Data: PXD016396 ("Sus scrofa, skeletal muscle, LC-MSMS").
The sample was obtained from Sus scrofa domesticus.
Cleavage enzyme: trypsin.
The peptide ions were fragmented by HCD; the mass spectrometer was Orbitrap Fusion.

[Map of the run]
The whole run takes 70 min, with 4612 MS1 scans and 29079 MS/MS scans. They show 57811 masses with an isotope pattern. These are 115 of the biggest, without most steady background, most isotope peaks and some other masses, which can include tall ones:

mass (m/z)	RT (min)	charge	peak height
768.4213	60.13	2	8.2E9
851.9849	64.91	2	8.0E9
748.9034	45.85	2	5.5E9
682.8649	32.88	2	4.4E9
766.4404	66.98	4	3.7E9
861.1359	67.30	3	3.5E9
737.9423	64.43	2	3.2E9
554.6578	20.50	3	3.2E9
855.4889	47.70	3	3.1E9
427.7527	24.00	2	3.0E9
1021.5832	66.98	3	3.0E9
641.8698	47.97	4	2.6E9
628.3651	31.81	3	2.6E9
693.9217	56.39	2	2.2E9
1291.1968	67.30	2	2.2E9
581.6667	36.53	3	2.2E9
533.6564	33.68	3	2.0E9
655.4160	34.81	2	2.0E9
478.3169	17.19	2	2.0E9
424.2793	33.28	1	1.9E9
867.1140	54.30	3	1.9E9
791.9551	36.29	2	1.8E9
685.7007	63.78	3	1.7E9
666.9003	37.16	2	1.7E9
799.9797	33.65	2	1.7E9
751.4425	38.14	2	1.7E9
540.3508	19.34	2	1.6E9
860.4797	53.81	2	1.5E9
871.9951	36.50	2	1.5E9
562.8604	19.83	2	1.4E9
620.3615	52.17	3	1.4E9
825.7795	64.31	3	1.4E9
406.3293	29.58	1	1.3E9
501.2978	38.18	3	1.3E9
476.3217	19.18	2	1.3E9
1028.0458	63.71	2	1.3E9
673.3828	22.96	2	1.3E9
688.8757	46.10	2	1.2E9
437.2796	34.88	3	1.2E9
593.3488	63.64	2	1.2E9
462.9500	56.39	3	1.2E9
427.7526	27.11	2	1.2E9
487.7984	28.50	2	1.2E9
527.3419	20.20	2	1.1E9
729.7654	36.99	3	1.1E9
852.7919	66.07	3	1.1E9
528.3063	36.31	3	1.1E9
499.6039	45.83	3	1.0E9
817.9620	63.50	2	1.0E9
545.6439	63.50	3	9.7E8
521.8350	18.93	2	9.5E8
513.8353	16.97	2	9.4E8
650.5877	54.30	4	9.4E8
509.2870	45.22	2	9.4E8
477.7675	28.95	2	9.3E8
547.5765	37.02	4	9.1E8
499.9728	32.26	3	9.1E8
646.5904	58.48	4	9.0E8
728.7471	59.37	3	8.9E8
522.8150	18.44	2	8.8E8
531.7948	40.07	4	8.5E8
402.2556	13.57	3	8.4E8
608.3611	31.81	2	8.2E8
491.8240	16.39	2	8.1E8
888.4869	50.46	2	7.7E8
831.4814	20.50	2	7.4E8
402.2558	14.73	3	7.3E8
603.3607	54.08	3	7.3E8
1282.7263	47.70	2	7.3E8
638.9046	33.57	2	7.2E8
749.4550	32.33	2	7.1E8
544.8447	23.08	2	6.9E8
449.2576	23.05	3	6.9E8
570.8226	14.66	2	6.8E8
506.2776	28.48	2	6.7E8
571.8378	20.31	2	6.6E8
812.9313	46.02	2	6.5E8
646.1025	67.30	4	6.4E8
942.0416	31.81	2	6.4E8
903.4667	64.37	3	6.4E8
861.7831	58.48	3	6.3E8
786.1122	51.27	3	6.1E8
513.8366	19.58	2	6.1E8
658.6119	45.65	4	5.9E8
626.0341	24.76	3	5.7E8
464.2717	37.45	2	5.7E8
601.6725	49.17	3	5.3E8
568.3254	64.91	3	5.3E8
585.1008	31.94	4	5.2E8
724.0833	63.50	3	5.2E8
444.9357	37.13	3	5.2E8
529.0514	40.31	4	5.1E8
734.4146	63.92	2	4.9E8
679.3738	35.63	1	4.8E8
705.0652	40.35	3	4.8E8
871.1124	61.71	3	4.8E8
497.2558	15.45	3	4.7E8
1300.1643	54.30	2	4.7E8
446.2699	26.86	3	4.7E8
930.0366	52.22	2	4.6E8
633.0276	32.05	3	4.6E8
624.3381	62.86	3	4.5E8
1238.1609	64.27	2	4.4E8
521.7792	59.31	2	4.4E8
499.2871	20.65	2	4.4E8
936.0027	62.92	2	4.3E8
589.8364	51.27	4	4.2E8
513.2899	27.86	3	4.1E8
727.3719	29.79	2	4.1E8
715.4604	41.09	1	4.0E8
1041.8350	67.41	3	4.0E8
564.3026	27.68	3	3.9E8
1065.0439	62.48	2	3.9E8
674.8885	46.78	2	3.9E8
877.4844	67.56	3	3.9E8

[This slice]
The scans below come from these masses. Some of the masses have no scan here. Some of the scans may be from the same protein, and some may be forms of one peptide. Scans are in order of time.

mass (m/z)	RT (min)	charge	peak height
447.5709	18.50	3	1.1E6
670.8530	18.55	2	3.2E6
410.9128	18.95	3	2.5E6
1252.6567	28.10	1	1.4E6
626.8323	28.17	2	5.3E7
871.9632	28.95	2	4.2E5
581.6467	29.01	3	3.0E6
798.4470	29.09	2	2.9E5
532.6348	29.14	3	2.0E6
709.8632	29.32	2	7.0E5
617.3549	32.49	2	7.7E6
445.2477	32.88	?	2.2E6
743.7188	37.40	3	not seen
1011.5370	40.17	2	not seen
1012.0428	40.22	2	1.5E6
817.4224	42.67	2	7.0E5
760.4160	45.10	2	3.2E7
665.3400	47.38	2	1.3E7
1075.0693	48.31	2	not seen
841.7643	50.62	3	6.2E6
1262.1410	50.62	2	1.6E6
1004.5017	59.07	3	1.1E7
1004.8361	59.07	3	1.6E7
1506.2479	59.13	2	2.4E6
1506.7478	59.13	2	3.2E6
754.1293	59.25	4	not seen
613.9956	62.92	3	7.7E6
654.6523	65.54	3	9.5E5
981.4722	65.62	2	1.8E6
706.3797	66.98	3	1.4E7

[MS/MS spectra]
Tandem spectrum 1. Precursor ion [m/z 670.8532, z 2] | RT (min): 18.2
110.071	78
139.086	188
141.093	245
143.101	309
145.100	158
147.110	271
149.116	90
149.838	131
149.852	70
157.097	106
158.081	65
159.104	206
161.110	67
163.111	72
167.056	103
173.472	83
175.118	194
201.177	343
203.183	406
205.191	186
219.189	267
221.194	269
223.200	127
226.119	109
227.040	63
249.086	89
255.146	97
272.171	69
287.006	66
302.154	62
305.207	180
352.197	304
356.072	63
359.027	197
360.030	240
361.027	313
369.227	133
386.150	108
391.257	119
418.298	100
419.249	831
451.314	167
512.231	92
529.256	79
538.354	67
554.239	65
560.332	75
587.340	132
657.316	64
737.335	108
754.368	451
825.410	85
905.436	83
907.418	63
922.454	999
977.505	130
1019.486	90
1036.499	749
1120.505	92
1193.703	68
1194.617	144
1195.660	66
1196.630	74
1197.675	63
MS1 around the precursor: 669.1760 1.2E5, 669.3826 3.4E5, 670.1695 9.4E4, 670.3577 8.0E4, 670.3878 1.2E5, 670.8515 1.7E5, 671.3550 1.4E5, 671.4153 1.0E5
Possible identities:
- (itraq8)-NPAPQC(cam)PPR | 0.99
Peak labels:
y(8)+ 922.454
b(1)+ 419.249
y(6)+ 754.368
y(3)-NH3+ 352.197
y(1)+ 175.118
y(3)+ 369.227
b(3)+ 587.340
a(1)+ 391.257
internal-PQC(cam) 386.150
y(6)-NH3+ 737.335
y(2)-NH3+ 255.146
y(4)-NH3+ 512.231
y(7)+ 825.410
y(8)-NH3+ 905.436
y(4)+ 529.256
y(2)+ 272.171
internal-PAPQC(cam) 554.239
y(5)+ 657.316

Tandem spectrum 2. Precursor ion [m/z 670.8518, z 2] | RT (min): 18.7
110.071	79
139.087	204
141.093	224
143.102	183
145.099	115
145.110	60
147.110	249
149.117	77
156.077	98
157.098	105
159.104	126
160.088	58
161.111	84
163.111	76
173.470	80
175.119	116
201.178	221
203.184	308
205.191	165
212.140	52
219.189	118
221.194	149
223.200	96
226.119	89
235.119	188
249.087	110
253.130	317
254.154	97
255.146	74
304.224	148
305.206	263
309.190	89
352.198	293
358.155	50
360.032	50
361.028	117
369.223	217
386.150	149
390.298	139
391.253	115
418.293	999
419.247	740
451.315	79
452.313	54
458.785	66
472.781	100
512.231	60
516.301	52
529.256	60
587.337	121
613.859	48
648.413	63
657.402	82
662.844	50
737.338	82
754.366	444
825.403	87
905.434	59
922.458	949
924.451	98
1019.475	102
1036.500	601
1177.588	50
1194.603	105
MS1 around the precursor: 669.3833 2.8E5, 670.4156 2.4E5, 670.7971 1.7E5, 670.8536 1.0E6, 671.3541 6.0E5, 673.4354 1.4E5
Same precursor as scan 1 and at about the same time. The peaks in common include scan 1's b(1)+, b(3)+, y(1)+, y(3)+, y(4)+, y(6)+, y(7)+ and y(8)+.
Possible identities:
- (itraq8)-NPAPQC(cam)PPR | 0.98
Peak labels:
y(8)+ 922.458
b(1)+ 419.247
y(6)+ 754.366
y(3)-NH3+ 352.198
y(3)+ 369.223
internal-PQC(cam) 386.150
b(3)+ 587.337
y(1)+ 175.119
a(1)+ 391.253
y(7)+ 825.403
y(6)-NH3+ 737.338
y(2)-NH3+ 255.146
y(4)-NH3+ 512.231
y(4)+ 529.256
y(8)-NH3+ 905.434
b(2)+ 516.301

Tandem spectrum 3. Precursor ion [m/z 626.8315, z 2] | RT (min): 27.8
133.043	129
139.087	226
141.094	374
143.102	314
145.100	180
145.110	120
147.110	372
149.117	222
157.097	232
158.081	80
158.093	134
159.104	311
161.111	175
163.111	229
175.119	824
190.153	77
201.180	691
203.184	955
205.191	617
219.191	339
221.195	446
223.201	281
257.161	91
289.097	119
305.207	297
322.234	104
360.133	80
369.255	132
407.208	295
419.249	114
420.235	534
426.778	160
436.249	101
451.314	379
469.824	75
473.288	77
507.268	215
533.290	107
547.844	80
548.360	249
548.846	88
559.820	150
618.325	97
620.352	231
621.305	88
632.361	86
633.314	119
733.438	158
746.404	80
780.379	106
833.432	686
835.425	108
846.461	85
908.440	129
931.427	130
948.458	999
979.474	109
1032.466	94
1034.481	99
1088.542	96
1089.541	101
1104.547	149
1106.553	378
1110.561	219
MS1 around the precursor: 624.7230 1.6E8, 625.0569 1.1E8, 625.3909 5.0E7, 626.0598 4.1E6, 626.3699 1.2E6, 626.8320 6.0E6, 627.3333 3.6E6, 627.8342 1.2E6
Possible identities:
- (itraq8)-DSLC(cam)QAVR | 0.99
Peak labels:
y(1)+ 175.119
y(7)+ 833.432
b(1)+ 420.235
b(3)+ 620.352
b(2)+ 507.268
y(1)-NH3+ 158.093
b(5)+ 908.440
immonium C(cam) 133.043
y(5)+ 633.314
b(6)+ 979.474
b(4)+ 780.379
precursor-NH3++ 618.325
y(2)-NH3+ 257.161
y(6)+ 746.404
internal-C(cam)QA 360.133
y(4)+ 473.288

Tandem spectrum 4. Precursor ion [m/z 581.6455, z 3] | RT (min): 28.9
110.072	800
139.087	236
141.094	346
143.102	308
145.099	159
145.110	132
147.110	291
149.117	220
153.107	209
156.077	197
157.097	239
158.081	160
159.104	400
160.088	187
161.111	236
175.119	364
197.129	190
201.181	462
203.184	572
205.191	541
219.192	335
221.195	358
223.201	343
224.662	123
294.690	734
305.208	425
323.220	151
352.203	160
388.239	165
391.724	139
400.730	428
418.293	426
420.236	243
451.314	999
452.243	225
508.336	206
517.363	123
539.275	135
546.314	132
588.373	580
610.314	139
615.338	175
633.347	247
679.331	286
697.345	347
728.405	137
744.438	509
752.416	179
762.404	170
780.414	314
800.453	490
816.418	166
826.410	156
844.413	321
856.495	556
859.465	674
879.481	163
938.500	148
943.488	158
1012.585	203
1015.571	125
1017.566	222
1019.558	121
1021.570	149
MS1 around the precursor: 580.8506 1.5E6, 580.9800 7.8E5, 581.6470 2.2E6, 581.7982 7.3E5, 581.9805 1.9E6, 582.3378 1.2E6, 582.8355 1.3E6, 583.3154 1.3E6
Possible identities:
- (itraq8)-M(ox)SASFVPDHK(itraq8) | 0.99
Peak labels:
y(1)+ 451.314
immonium H 110.072
y(2)++ 294.690
y(2)+ 588.373
y(4)+ 800.453
y(4)++ 400.730
cleaved tag 305.208
b(4)+ 697.345
b(5)+ 844.413
b(5)-CH4SO+ 780.414
b(4)-H2O+ 679.331
b(4)-CH4SO+ 633.347
b(1)+ 452.243
a(5)+ 816.418
b(6)-CH4SO+ 879.481
y(3)++ 352.203
b(6)+ 943.488
b(5)-H2O+ 826.410
b(3)+ 610.314
y(4)-H2O++ 391.724
b(2)+ 539.275
b(3)-CH4SO+ 546.314

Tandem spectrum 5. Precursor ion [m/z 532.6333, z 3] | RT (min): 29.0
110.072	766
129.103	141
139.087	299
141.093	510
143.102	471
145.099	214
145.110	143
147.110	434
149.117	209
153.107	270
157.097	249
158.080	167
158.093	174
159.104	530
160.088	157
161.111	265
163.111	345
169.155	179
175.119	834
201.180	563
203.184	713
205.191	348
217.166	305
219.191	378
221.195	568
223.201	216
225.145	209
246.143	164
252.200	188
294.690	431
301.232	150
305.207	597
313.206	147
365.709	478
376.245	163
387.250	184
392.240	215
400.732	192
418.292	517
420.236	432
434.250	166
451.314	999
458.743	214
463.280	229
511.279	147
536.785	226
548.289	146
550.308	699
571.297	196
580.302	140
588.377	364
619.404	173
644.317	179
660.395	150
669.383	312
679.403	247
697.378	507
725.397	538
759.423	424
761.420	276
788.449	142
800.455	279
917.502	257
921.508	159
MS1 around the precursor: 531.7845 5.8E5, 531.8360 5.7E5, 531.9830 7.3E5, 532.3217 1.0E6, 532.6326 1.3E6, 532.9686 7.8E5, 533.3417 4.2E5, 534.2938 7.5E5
Relative to scan 4, this peptide measures about 147.04 Da lighter. Shared peaks include that scan's y(1)+, y(2)+, y(2)++, y(4)+ and y(4)++. Shifted by that mass: scan 4's b(2)+ to 392.240 (b(1)+ here), b(3)+ to 463.280 (b(2)+ here), b(4)+ to 550.308 (b(3)+ here), b(5)+ to 697.378 (b(4)+ here).
Possible identities:
- (itraq8)-SASFVPDHK(itraq8) | 0.99
Peak labels:
y(1)+ 451.314
immonium H 110.072
b(3)+ 550.308
b(4)+ 697.378
y(2)++ 294.690
y(2)+ 588.377
a(4)+ 669.383
y(4)+ 800.455
b(2)+ 463.280
b(1)+ 392.240
y(4)++ 400.732

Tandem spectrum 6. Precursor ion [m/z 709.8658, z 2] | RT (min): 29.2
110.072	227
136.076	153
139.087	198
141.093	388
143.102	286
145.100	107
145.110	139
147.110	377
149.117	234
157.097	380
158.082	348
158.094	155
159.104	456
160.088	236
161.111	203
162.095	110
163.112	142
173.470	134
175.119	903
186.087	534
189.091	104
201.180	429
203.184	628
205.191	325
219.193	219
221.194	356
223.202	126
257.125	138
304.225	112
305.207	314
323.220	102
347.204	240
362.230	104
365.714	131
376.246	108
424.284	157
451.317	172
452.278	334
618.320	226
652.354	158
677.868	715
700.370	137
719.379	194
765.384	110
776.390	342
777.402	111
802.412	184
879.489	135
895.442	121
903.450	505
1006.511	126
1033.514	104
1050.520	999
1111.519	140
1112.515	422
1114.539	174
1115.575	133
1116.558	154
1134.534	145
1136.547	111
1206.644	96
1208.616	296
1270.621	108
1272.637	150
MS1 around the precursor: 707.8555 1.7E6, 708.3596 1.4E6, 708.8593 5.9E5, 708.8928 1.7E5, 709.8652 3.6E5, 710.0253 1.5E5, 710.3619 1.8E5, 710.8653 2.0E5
Possible identities:
- (itraq8)-FTM(ox)TAAETAR | 0.55
- none of these | 0.45
Peak labels:
y(1)+ 175.119
precursor-CH4SO++ 677.868
y(9)-CH4SO+ 903.450
b(1)+ 452.278
y(3)+ 347.204
y(6)+ 618.320
y(7)+ 719.379
a(1)+ 424.284
y(1)-NH3+ 158.094
b(3)+ 700.370
b(6)-CH4SO+ 879.489

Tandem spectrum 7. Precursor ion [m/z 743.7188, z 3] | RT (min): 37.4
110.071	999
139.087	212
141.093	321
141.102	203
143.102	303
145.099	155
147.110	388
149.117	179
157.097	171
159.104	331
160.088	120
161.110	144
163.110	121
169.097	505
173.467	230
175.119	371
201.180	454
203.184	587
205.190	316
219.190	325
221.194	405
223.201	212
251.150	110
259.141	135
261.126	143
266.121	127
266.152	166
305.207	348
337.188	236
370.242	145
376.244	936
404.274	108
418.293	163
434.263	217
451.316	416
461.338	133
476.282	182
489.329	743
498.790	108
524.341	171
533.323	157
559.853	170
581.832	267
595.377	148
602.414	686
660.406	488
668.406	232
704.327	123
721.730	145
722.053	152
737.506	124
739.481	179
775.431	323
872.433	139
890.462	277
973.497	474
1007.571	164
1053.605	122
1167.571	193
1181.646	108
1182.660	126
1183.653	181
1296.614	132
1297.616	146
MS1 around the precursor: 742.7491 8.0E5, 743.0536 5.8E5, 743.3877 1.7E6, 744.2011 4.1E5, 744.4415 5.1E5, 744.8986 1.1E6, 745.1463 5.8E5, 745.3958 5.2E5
Possible identities:
- (itraq8)-AILHQEGHM(ox)DDALSLTR via the M+2 peak | 0.95
Peak labels:
immonium H 110.071
b(1)+ 376.244
b(2)+ 489.329
b(3)+ 602.414
y(6)+ 660.406
y(9)-CH4SO+ 973.497
y(1)+ 175.119
y(7)+ 775.431
y(8)+ 890.462
y(11)-CH4SO+ 1167.571
y(4)+ 476.282
b(4)+ 739.481
y(12)-CH4SO+ isotope 1297.616
b(4)++ 370.242
y(8)-H2O+ 872.433
y(2)-NH3+ 259.141
a(2)+ 461.338
y(12)-CH4SO+ 1296.614
b(7)+ 1053.605
b(6)++ 498.790

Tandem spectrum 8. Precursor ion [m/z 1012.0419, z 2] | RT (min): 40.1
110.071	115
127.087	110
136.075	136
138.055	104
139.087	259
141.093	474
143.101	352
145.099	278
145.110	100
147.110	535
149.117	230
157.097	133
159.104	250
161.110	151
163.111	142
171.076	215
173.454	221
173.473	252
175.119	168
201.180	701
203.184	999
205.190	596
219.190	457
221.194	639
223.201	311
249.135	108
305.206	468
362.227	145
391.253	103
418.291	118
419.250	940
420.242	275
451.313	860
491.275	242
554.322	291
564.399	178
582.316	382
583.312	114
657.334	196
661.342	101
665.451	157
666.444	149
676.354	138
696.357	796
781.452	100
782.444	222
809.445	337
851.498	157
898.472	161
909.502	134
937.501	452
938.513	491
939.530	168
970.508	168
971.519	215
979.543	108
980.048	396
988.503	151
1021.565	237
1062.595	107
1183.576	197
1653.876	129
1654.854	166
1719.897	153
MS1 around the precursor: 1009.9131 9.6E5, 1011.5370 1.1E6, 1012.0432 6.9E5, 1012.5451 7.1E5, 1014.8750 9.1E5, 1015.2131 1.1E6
Possible identities:
- (itraq8)-NYNLQM(ox)SGETLK(itraq8) via the M+1 peak | 0.99
Peak labels:
b(1)+ 419.250
y(1)+ 451.313
b(3)+ 696.357
b(5)+ isotope 938.513
b(5)+ 937.501
precursor-CH4SO++ isotope 980.048
b(2)+ 582.316
b(4)+ 809.445
a(2)+ 554.322
y(2)+ 564.399
y(5)+ 851.498
y(3)+ 665.451
immonium Y 136.075
a(5)+ 909.502
precursor-CH4SO++ 979.543
a(1)+ 391.253
a(4)+ 781.452

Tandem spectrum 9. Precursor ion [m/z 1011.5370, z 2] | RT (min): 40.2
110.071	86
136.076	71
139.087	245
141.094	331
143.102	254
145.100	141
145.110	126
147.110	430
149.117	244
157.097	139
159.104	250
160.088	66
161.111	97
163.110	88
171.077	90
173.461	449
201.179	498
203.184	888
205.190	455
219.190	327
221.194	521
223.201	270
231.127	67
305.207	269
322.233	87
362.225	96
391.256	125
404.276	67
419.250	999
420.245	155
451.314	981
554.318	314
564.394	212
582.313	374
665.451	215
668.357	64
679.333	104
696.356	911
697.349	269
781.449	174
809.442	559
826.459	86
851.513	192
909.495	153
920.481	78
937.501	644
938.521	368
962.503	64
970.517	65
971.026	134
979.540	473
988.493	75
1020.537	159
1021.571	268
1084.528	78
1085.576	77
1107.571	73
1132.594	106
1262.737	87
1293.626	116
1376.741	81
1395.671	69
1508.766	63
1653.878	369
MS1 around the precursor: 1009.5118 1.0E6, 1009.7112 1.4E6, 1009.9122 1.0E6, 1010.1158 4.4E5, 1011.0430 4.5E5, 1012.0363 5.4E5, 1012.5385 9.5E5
Possible identities:
- (itraq8)-NYNLQM(ox)SGETLK(itraq8) | 0.99
Peak labels:
b(1)+ 419.250
y(1)+ 451.314
b(3)+ 696.356
b(5)+ 937.501
b(4)+ 809.442
precursor-CH4SO++ 979.540
b(2)+ 582.313
y(6)+ 938.521
a(2)+ 554.318
cleaved tag 305.207
y(7)-CH4SO+ 1021.571
y(3)+ 665.451
y(2)+ 564.394
y(5)+ 851.513
a(4)+ 781.449
b(6)-CH4SO+ 1020.537
a(1)+ 391.256
b(9)-CH4SO+ 1293.626
b(3)-NH3+ 679.333
b(5)-NH3+ 920.481
b(6)+ 1084.528
y(7)+ 1085.576
b(7)-CH4SO+ 1107.571
immonium Y 136.076
a(3)+ 668.357

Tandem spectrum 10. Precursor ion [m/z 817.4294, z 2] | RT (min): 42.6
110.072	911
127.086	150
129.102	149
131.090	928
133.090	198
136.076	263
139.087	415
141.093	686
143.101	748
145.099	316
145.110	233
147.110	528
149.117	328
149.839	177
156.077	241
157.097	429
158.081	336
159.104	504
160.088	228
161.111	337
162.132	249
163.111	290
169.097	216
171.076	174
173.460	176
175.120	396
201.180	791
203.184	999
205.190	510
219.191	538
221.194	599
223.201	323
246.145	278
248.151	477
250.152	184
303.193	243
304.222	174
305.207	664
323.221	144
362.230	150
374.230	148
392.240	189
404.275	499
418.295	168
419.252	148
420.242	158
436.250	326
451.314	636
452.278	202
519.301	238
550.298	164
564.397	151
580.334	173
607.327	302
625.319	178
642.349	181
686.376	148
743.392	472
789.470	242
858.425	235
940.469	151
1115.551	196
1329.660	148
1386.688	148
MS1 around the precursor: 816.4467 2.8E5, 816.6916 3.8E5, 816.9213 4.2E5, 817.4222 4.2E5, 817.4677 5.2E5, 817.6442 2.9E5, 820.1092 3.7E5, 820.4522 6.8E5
Possible identities:
- (itraq8)-VDGTVDTPPC(cam)LR | 0.80
- none of these | 0.20
Peak labels:
b(1)+ 404.275
y(6)+ 743.392
y(1)+ 175.120
b(2)+ 519.301
y(7)+ 858.425
y(10)+ 1115.551
y(5)+ 642.349
y(5)-NH3+ 625.319
y(8)-NH3+ 940.469

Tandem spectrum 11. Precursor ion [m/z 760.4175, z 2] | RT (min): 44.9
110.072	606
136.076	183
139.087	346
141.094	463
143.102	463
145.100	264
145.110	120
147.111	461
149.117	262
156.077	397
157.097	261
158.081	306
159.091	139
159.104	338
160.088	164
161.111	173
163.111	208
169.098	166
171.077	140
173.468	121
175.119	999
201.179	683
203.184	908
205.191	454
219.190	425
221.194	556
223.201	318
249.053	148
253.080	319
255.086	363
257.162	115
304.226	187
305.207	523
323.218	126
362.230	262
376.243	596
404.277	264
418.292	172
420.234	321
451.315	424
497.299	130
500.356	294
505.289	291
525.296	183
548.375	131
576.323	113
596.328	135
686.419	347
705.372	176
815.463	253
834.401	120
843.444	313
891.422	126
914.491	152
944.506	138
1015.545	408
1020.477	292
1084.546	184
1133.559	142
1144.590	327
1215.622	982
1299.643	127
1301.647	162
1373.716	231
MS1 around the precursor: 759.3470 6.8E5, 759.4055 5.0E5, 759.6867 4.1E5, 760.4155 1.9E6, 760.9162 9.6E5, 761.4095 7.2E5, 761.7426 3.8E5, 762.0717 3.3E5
Possible identities:
- (itraq8)-AEAEEGELLVR | 0.99
Peak labels:
y(1)+ 175.119
b(1)+ 376.243
y(9)+ 1015.545
y(6)+ 686.419
y(10)+ 1144.590
y(4)+ 500.356
b(7)+ 1020.477
b(2)+ 505.289
y(7)+ 815.463
b(4)+ 705.372
b(8)+ 1133.559
y(8)+ 944.506
b(6)+ 891.422
b(5)+ 834.401
y(2)-NH3+ 257.162
b(3)+ 576.323

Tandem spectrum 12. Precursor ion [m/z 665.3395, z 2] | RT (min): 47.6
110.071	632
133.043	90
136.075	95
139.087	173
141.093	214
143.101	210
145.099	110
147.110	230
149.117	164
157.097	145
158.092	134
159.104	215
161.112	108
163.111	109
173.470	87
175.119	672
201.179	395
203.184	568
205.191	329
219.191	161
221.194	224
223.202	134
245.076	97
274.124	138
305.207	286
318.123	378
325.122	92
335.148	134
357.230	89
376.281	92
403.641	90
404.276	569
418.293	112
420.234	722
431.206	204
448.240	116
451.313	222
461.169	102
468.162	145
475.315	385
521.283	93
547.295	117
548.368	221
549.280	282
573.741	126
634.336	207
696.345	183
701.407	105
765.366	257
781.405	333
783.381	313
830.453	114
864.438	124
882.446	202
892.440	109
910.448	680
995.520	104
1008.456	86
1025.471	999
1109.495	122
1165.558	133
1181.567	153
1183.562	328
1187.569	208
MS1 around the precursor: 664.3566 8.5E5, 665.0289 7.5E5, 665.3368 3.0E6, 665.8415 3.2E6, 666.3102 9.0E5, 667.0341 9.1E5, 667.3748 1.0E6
Possible identities:
- (itraq8)-DEFSVLC(cam)R | 0.99
Peak labels:
b(1)+ 420.234
y(7)+ 910.448
y(1)+ 175.119
y(2)-NH3+ 318.123
y(6)+ 781.405
b(4)+ 783.381
b(2)+ 549.280
b(4)-H2O+ 765.366
y(5)+ 634.336
y(3)-NH3+ 431.206
b(5)+ 882.446
b(3)+ 696.345
y(1)-NH3+ 158.092
y(2)+ 335.148
b(5)-H2O+ 864.438
y(4)+ 547.295
y(3)+ 448.240
y(7)-H2O+ 892.440
b(6)+ 995.520
a(2)+ 521.283
immonium C(cam) 133.043

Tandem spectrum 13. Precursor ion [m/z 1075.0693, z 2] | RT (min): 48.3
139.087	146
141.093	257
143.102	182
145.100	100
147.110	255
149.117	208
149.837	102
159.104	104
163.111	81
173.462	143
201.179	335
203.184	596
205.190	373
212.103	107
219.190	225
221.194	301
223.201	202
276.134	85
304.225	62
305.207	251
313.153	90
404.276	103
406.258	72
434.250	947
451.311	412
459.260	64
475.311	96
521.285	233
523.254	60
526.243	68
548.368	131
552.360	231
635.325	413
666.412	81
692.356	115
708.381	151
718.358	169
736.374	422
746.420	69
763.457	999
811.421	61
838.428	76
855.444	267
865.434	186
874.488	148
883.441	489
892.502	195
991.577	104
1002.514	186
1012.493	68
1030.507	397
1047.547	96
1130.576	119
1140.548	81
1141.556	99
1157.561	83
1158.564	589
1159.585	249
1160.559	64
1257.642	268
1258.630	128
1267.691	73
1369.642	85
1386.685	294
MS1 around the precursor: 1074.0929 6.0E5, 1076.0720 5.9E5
Possible identities:
- (itraq8)-ESNTFFQVEPNTK(itraq8) | 0.99
Peak labels:
y(4)+ 763.457
b(1)+ 434.250
b(7)+ 1158.564
b(5)+ 883.441
b(4)+ 736.374
b(3)+ 635.325
y(1)+ 451.311
b(6)+ 1030.507
b(9)+ 1386.685
b(8)+ 1257.642
a(5)+ 855.444
b(2)+ 521.285
y(2)+ 552.360
y(5)+ 892.502
a(6)+ 1002.514
b(5)-H2O+ 865.434
b(4)-H2O+ 718.358
a(4)+ 708.381
y(5)-H2O+ 874.488
a(7)+ 1130.576
internal-PN 212.103
y(6)+ 991.577
b(7)-NH3+ 1141.556
b(9)-NH3+ 1369.642
internal-FQ 276.134
y(3)+ 666.412
b(7)-H2O+ 1140.548
a(1)+ 406.258
y(4)-NH3+ 746.420
b(6)-H2O+ 1012.493

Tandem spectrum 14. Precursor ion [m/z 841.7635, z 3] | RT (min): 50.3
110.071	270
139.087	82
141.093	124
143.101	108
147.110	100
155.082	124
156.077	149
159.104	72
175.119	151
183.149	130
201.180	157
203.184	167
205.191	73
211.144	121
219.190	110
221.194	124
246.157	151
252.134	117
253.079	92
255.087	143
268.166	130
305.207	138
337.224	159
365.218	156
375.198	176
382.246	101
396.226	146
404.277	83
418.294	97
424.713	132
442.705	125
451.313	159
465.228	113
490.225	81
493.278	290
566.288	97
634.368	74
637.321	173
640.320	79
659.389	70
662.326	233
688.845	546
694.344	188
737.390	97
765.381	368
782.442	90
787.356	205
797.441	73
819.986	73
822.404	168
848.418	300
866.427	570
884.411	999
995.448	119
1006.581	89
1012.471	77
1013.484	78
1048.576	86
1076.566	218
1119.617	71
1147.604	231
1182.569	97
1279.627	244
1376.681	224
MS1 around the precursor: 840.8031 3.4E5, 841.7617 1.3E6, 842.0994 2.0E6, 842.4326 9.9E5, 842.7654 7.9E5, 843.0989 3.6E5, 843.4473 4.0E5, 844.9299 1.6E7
Possible identities:
- (itraq8)-C(cam)TAGATPLAPPGLQPPAEDEAR | 0.99
Peak labels:
y(8)+ 884.411
b(6)+ 866.427
y(13)++ 688.845
b(5)+ 765.381
b(6)-H2O+ 848.418
internal-PPGLQ 493.278
y(12)+ 1279.627
b(9)+ 1147.604
y(13)+ 1376.681
b(8)+ 1076.566
y(7)+ 787.356
b(4)+ 694.344
y(3)+ 375.198
b(3)+ 637.321
internal-PPGL 365.218
y(1)+ 175.119
y(2)+ 246.157
internal-PGLQ 396.226
internal-PGL 268.166
internal-PL-CO 183.149
y(8)++ 442.705
internal-PG 155.082
internal-PL 211.144
y(9)-NH3+ 995.448
internal-PPG 252.134
a(5)+ 737.390
b(2)+ 566.288
y(11)+ 1182.569
a(8)+ 1048.576
y(4)+ 490.225
y(12)++ 640.320
y(9)+ isotope 1013.484
y(9)+ 1012.471
a(9)+ 1119.617

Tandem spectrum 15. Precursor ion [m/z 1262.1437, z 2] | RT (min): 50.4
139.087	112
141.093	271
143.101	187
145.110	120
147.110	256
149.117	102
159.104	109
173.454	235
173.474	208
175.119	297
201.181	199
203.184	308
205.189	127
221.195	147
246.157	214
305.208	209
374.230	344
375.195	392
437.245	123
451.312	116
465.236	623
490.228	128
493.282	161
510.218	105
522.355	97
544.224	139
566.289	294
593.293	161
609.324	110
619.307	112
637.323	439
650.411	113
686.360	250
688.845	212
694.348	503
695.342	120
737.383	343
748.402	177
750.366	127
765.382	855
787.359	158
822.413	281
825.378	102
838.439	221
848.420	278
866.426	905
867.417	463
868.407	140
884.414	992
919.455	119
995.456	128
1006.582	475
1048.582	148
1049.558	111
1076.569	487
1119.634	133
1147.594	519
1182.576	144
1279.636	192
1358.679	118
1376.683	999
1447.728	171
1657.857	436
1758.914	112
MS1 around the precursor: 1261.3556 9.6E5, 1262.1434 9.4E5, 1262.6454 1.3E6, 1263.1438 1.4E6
Same neutral mass as scan 14, at another charge and at about the same time. The peaks in common include scan 14's y(3)+, y(4)+, y(7)+, y(8)+, y(11)+, y(12)+, y(13)+ and y(13)++.
Possible identities:
- (itraq8)-C(cam)TAGATPLAPPGLQPPAEDEAR | 0.99
Peak labels:
y(13)+ 1376.683
y(8)+ 884.414
b(6)+ 866.426
b(5)+ 765.382
b(1)+ 465.236
b(9)+ 1147.594
b(4)+ 694.348
b(8)+ 1076.569
b(3)+ 637.323
y(16)+ 1657.857
y(3)+ 375.195
y(1)+ 175.119
b(2)+ 566.289
b(6)-H2O+ 848.420
a(6)+ 838.439
y(2)+ 246.157
y(13)++ 688.845
y(12)+ 1279.636
y(14)+ 1447.728
y(7)+ 787.359
a(8)+ 1048.582
y(11)+ 1182.576
y(4)+ 490.228
y(9)-NH3+ 995.456
a(1)+ 437.245
y(13)-H2O+ 1358.679
y(17)+ 1758.914
b(3)-H2O+ 619.307
a(3)+ 609.324
internal-PPAED 510.218

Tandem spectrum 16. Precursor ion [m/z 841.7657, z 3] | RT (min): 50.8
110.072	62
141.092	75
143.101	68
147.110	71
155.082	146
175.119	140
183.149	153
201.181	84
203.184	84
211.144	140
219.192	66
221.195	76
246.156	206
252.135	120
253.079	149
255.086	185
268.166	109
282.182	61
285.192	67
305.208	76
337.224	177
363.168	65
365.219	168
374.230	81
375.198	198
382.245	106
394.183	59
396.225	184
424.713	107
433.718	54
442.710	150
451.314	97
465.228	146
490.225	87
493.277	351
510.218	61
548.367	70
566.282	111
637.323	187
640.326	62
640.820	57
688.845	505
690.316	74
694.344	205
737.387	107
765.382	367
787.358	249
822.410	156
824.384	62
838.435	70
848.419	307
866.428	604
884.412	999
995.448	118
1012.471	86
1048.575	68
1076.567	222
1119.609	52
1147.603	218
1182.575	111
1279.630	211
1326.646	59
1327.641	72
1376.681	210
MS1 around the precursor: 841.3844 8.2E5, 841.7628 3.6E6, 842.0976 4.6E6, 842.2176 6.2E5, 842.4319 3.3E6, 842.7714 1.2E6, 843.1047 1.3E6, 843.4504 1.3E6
Same neutral mass as scan 15, in a different charge state and at about the same time. The peaks in common include scan 15's y(3)+, y(4)+, y(7)+, y(8)+, y(11)+, y(12)+, y(13)+ and y(13)++.
Possible identities:
- (itraq8)-C(cam)TAGATPLAPPGLQPPAEDEAR | 0.99
Peak labels:
y(8)+ 884.412
b(6)+ 866.428
y(13)++ 688.845
b(5)+ 765.382
internal-PPGLQ 493.277
b(6)-H2O+ 848.419
y(7)+ 787.358
b(8)+ 1076.567
b(9)+ 1147.603
y(12)+ 1279.630
y(13)+ 1376.681
y(2)+ 246.156
b(4)+ 694.344
y(3)+ 375.198
b(3)+ 637.323
internal-PGLQ 396.225
internal-PPGL 365.219
internal-PL-CO 183.149
y(8)++ 442.710
internal-PG 155.082
internal-PL 211.144
y(1)+ 175.119
internal-PPG 252.135
y(9)-NH3+ 995.448
y(11)+ 1182.575
internal-PGL 268.166
a(5)+ 737.387
y(4)+ 490.225
y(9)+ 1012.471
a(6)+ 838.435
a(8)+ 1048.575
internal-PPAED 510.218
internal-PLA 282.182
y(7)++ 394.183
a(9)+ 1119.609

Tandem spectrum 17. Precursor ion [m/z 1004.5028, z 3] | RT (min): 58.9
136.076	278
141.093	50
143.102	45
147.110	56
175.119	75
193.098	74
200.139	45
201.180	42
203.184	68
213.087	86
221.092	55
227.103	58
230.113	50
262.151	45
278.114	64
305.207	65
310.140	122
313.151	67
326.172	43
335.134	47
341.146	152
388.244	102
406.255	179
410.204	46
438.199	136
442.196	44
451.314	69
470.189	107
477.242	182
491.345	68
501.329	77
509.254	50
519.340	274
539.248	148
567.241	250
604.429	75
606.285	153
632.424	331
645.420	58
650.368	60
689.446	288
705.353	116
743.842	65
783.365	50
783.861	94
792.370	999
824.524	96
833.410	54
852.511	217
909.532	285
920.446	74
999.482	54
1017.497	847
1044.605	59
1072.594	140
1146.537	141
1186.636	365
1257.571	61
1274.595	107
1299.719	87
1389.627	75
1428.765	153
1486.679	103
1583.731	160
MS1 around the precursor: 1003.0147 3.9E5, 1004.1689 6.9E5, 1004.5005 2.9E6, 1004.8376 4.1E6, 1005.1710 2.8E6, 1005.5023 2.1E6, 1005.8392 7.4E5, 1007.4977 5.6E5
Possible identities:
- (itraq8)-TLLGYGYNIEPPDQEPSQVESQSR | 0.99
Peak labels:
y(14)++ 792.370
y(9)+ 1017.497
b(8)+ 1186.636
b(3)+ 632.424
b(4)+ 689.446
b(6)+ 909.532
immonium Y 136.076
b(2)+ 519.340
internal-PPDQE 567.241
b(5)+ 852.511
y(4)+ 477.242
b(1)+ 406.255
y(14)+ 1583.731
b(10)+ 1428.765
y(5)+ 606.285
internal-PDQ 341.146
y(10)+ 1146.537
b(7)+ 1072.594
internal-PPDQ 438.199
internal-PPD 310.140
y(6)+ 705.353
y(11)+ 1274.595
internal-PDQE 470.189
y(13)+ 1486.679
y(14)-NH3++ 783.861
b(9)+ 1299.719
internal-PD 213.087
b(2)-H2O+ 501.329
y(12)+ 1389.627
y(1)+ 175.119
a(3)+ 604.429
internal-GY-CO 193.098
y(8)+ 920.446
a(2)+ 491.345
internal-PSQ 313.151
y(13)++ 743.842
internal-YN 278.114
y(11)-NH3+ 1257.571
a(7)+ 1044.605
internal-EP 227.103
internal-GY 221.092
y(7)+ 833.410
y(9)-H2O+ 999.482
y(9)++ 509.254
y(14)-H2O++ 783.365
internal-GYN 335.134
y(2)+ 262.151
internal-QEPS 442.196

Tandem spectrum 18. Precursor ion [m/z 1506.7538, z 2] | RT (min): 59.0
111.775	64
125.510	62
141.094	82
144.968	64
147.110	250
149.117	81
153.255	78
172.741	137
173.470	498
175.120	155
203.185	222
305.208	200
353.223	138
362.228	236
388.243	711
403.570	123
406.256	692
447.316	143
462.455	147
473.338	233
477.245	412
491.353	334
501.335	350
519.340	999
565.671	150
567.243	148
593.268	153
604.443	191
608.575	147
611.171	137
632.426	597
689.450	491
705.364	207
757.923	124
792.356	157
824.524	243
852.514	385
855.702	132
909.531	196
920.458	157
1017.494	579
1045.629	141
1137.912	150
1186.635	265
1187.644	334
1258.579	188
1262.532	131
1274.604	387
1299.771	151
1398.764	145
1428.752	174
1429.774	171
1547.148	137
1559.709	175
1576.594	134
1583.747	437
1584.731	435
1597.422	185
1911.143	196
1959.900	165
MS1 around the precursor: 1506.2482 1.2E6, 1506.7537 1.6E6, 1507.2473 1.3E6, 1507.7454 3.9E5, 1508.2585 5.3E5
Possible identities:
- (itraq8)-TLLGYGYNIEPPDQEPSQVESQSR via the M+1 peak | 0.99
Peak labels:
b(2)+ 519.340
b(1)+ 406.256
b(3)+ 632.426
y(9)+ 1017.494
b(4)+ 689.450
y(14)+ 1583.747
y(4)+ 477.245
y(11)+ 1274.604
b(5)+ 852.514
b(2)-H2O+ 501.335
b(8)+ isotope 1187.644
a(2)+ 491.353
b(8)+ 1186.635
y(6)+ 705.364
b(6)+ 909.531
a(3)+ 604.443
b(10)+ 1428.752
y(8)+ 920.458
y(14)++ 792.356
y(1)+ 175.120
internal-PPDQE 567.243

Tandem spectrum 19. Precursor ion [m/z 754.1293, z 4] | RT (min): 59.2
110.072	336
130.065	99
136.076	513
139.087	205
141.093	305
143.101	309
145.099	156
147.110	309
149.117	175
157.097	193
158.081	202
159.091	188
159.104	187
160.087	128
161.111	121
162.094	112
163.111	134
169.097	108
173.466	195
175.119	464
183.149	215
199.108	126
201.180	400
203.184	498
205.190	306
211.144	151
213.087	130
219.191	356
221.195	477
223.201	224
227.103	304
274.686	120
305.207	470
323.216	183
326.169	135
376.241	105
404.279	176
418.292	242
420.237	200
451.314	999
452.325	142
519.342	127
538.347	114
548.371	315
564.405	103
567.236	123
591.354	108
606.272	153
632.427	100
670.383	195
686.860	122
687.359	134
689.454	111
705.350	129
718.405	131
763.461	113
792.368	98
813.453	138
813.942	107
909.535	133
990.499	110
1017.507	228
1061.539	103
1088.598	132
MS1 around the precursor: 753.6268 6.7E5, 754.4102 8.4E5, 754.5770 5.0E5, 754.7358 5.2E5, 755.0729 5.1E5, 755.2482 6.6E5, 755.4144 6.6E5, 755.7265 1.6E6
Possible identities:
- (itraq8)-TLLGYGYNIEPPDQEPSQVESQSR via the M+2 peak | 0.70
- none of these | 0.30
Peak labels:
immonium Y 136.076
y(1)+ 175.119
y(9)+ 1017.507
b(6)+ 909.535
y(6)+ 705.350
b(2)+ 519.342
b(4)+ 689.454
b(3)+ 632.427
y(14)++ 792.368

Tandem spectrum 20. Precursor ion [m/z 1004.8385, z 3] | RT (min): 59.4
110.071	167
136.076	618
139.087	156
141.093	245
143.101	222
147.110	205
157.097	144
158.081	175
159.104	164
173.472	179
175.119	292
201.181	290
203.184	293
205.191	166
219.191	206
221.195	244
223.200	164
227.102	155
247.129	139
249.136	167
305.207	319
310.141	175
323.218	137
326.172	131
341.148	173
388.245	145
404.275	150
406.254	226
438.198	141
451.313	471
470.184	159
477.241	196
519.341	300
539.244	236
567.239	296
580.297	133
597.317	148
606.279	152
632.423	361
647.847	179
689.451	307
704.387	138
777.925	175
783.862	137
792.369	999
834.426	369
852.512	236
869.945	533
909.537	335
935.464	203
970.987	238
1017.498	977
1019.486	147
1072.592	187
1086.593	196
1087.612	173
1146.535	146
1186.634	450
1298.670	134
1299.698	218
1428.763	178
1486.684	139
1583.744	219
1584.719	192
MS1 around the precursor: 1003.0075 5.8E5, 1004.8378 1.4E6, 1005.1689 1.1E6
Possible identities:
- (itraq8)-TLLGYGYNIEPPDQEPSQVESQSR via the M+1 peak | 0.99
Peak labels:
y(14)++ 792.369
y(9)+ 1017.498
immonium Y 136.076
b(8)+ 1186.634
b(3)+ 632.423
b(6)+ 909.537
b(4)+ 689.451
b(2)+ 519.341
internal-PPDQE 567.239
y(1)+ 175.119
b(5)+ 852.512
b(1)+ 406.254
y(14)+ 1583.744
y(4)+ 477.241
b(7)+ 1072.592
b(10)+ 1428.763
internal-PPD 310.141
internal-PDQE 470.184
internal-EP 227.102
y(5)+ 606.279
y(10)+ 1146.535
internal-PPDQ 438.198
y(13)+ 1486.684
y(14)-NH3++ 783.862

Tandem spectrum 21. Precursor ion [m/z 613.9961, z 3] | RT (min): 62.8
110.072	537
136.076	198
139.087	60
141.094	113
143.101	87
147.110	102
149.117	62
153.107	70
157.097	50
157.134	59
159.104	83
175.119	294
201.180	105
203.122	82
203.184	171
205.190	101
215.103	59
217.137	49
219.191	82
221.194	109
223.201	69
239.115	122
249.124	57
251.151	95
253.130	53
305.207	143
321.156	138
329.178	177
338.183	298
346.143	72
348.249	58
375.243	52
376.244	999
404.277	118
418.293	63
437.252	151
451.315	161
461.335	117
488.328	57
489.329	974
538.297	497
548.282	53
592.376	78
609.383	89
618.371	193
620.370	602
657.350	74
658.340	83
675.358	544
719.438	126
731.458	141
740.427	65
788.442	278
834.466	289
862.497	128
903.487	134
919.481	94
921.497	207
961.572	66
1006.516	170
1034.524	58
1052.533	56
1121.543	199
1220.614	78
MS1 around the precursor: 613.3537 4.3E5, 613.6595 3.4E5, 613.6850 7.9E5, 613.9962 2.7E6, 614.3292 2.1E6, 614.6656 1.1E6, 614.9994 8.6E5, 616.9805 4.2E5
Possible identities:
- (itraq8)-AIMVDSMLHTVYR | 0.99
Peak labels:
b(1)+ 376.244
b(2)+ 489.329
b(3)+ 620.370
y(5)+ 675.358
immonium H 110.072
y(4)+ 538.297
y(2)+ 338.183
y(1)+ 175.119
b(5)+ 834.466
y(6)+ 788.442
b(6)+ 921.497
y(9)+ 1121.543
immonium Y 136.076
y(5)-H2O++ 329.178
y(8)+ 1006.516
y(3)+ 437.252
y(2)-NH3+ 321.156
b(6)-H2O+ 903.487
b(4)+ 719.438
internal-HT 239.115
a(2)+ 461.335
internal-LH 251.151
y(7)+ 919.481
y(5)-NH3+ 658.340
y(10)+ 1220.614
a(3)+ 592.376
y(5)-H2O+ 657.350
internal-MVD 346.143
internal-VD 215.103
a(1)+ 348.249
b(7)-H2O+ 1034.524
b(7)+ 1052.533

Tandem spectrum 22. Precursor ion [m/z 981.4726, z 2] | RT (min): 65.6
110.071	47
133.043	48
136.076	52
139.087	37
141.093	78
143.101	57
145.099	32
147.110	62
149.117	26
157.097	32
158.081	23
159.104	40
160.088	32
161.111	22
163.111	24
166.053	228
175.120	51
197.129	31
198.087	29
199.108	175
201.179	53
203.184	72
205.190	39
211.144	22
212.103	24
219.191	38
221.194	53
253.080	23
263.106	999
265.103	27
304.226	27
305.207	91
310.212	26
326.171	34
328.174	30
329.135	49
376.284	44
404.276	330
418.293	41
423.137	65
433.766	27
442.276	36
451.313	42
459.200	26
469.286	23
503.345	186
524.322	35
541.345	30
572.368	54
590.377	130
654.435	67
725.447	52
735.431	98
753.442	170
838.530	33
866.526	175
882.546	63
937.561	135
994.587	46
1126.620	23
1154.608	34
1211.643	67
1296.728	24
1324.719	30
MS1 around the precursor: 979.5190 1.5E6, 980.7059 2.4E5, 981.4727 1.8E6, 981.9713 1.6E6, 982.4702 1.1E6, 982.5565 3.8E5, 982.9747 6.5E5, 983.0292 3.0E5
Possible identities:
- (itraq8)-VVSYLAGC(cam)GLQSC(cam)PM(ox) | 0.90
- (itraq8)-VVSYLAGC(cam)GLQSC(cam)P(ox)M | 0.05
Peak labels (best match):
y(2)+ 263.106
b(1)+ 404.276
y(1)+ 166.053
b(2)+ 503.345
b(5)+ 866.526
y(2)-CH4SO+ 199.108
b(4)+ 753.442
b(6)+ 937.561
b(3)+ 590.377
b(4)-H2O+ 735.431
b(9)+ 1211.643
y(3)+ 423.137
b(3)-H2O+ 572.368
a(4)+ 725.447
immonium Y 136.076
immonium C(cam) 133.043
b(7)+ 994.587
a(1)+ 376.284
b(8)+ 1154.608
a(5)+ 838.530
b(10)+ 1324.719
internal-C(cam)GLQ 459.200
a(10)+ 1296.728
a(8)+ 1126.620

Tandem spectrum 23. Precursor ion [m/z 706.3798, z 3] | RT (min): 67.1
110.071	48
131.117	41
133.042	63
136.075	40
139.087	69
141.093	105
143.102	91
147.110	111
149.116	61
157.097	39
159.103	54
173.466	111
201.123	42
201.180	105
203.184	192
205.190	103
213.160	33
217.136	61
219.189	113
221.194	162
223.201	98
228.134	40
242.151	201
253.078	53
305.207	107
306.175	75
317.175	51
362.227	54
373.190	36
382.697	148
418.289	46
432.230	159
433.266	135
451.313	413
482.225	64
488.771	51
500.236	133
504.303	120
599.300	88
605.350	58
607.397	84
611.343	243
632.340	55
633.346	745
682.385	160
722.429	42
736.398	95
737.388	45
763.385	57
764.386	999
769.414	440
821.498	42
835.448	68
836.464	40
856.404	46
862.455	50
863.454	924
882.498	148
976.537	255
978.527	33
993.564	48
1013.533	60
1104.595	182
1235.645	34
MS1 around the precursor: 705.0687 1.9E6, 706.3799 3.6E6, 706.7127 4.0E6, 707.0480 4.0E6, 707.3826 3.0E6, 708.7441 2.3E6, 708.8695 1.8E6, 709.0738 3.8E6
Possible identities:
- (itraq8)-GAAEMVLQMISAC(cam)K(itraq8) | 0.99
Peak labels:
b(5)+ 764.386
b(6)+ 863.454
b(4)+ 633.346
y(4)+ 769.414
y(1)+ 451.313
b(7)+ 976.537
y(2)+ 611.343
b(8)+ 1104.595
y(3)+ 682.385
y(5)+ 882.498
b(2)+ 433.266
b(3)+ 504.303
y(2)++ 306.175
immonium C(cam) 133.042
y(6)+ 1013.533
a(4)+ 605.350
b(1)+ 362.227
internal-IS 201.123
internal-LQM 373.190
b(9)+ 1235.645
internal-VL 213.160

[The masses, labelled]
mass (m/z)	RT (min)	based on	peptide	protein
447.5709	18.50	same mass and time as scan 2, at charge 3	(itraq8)-NPAPQC(cam)PPR	RYR1
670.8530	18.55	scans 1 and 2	(itraq8)-NPAPQC(cam)PPR	RYR1
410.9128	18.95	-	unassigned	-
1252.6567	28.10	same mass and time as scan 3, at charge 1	(itraq8)-DSLC(cam)QAVR	RYR1
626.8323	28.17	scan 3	(itraq8)-DSLC(cam)QAVR	RYR1
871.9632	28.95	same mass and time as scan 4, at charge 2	(itraq8)-M(ox)SASFVPDHK(itraq8)	RYR1
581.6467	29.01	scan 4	(itraq8)-M(ox)SASFVPDHK(itraq8)	RYR1
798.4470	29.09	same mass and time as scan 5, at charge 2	(itraq8)-SASFVPDHK(itraq8)	RYR1
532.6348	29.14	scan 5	(itraq8)-SASFVPDHK(itraq8)	RYR1
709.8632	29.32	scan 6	(itraq8)-FTM(ox)TAAETAR (uncertain)	RYR1, if the peptide is right
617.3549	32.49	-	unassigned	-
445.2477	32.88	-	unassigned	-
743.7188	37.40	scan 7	(itraq8)-AILHQEGHM(ox)DDALSLTR via the M+2 peak	RYR1
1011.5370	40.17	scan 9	(itraq8)-NYNLQM(ox)SGETLK(itraq8)	RYR1
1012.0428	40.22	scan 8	(itraq8)-NYNLQM(ox)SGETLK(itraq8) via the M+1 peak	RYR1
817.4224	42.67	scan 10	(itraq8)-VDGTVDTPPC(cam)LR (uncertain)	RYR1, if the peptide is right
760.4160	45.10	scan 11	(itraq8)-AEAEEGELLVR	RYR1
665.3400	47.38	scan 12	(itraq8)-DEFSVLC(cam)R	RYR1
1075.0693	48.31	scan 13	(itraq8)-ESNTFFQVEPNTK(itraq8)	RYR1
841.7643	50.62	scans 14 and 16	(itraq8)-C(cam)TAGATPLAPPGLQPPAEDEAR	RYR1
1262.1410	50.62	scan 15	(itraq8)-C(cam)TAGATPLAPPGLQPPAEDEAR	RYR1
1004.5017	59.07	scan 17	(itraq8)-TLLGYGYNIEPPDQEPSQVESQSR	RYR1
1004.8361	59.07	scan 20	(itraq8)-TLLGYGYNIEPPDQEPSQVESQSR via the M+1 peak	RYR1
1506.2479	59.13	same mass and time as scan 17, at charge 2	(itraq8)-TLLGYGYNIEPPDQEPSQVESQSR	RYR1
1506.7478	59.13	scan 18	(itraq8)-TLLGYGYNIEPPDQEPSQVESQSR via the M+1 peak	RYR1
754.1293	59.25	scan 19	(itraq8)-TLLGYGYNIEPPDQEPSQVESQSR via the M+2 peak (uncertain)	RYR1, if the peptide is right
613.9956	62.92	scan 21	(itraq8)-AIMVDSMLHTVYR	RYR1
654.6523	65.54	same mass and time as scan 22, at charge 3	(itraq8)-VVSYLAGC(cam)GLQSC(cam)PM(ox) (site uncertain)	RYR1
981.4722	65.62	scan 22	(itraq8)-VVSYLAGC(cam)GLQSC(cam)PM(ox) (site uncertain)	RYR1
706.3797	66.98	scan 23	(itraq8)-GAAEMVLQMISAC(cam)K(itraq8)	RYR1

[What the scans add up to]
- Scans 1, 2, 3, 4, 5, 7, 8, 9, 11, 12, 13, 14, 15, 16, 17, 18, 20, 21, 22 and 23: 14 peptides of Ryanodine receptor 1 (RYR1, P16960). These scans cover residues 376-392, 919-930, 1037-1068, 1303-1324, 1535-1547, 1586-1594, 2299-2313, 2491-2500, 2577-2589, 3386-3404 and 3769-3782 of its 5035 residues. Scans 6, 10 and 19 may belong here too.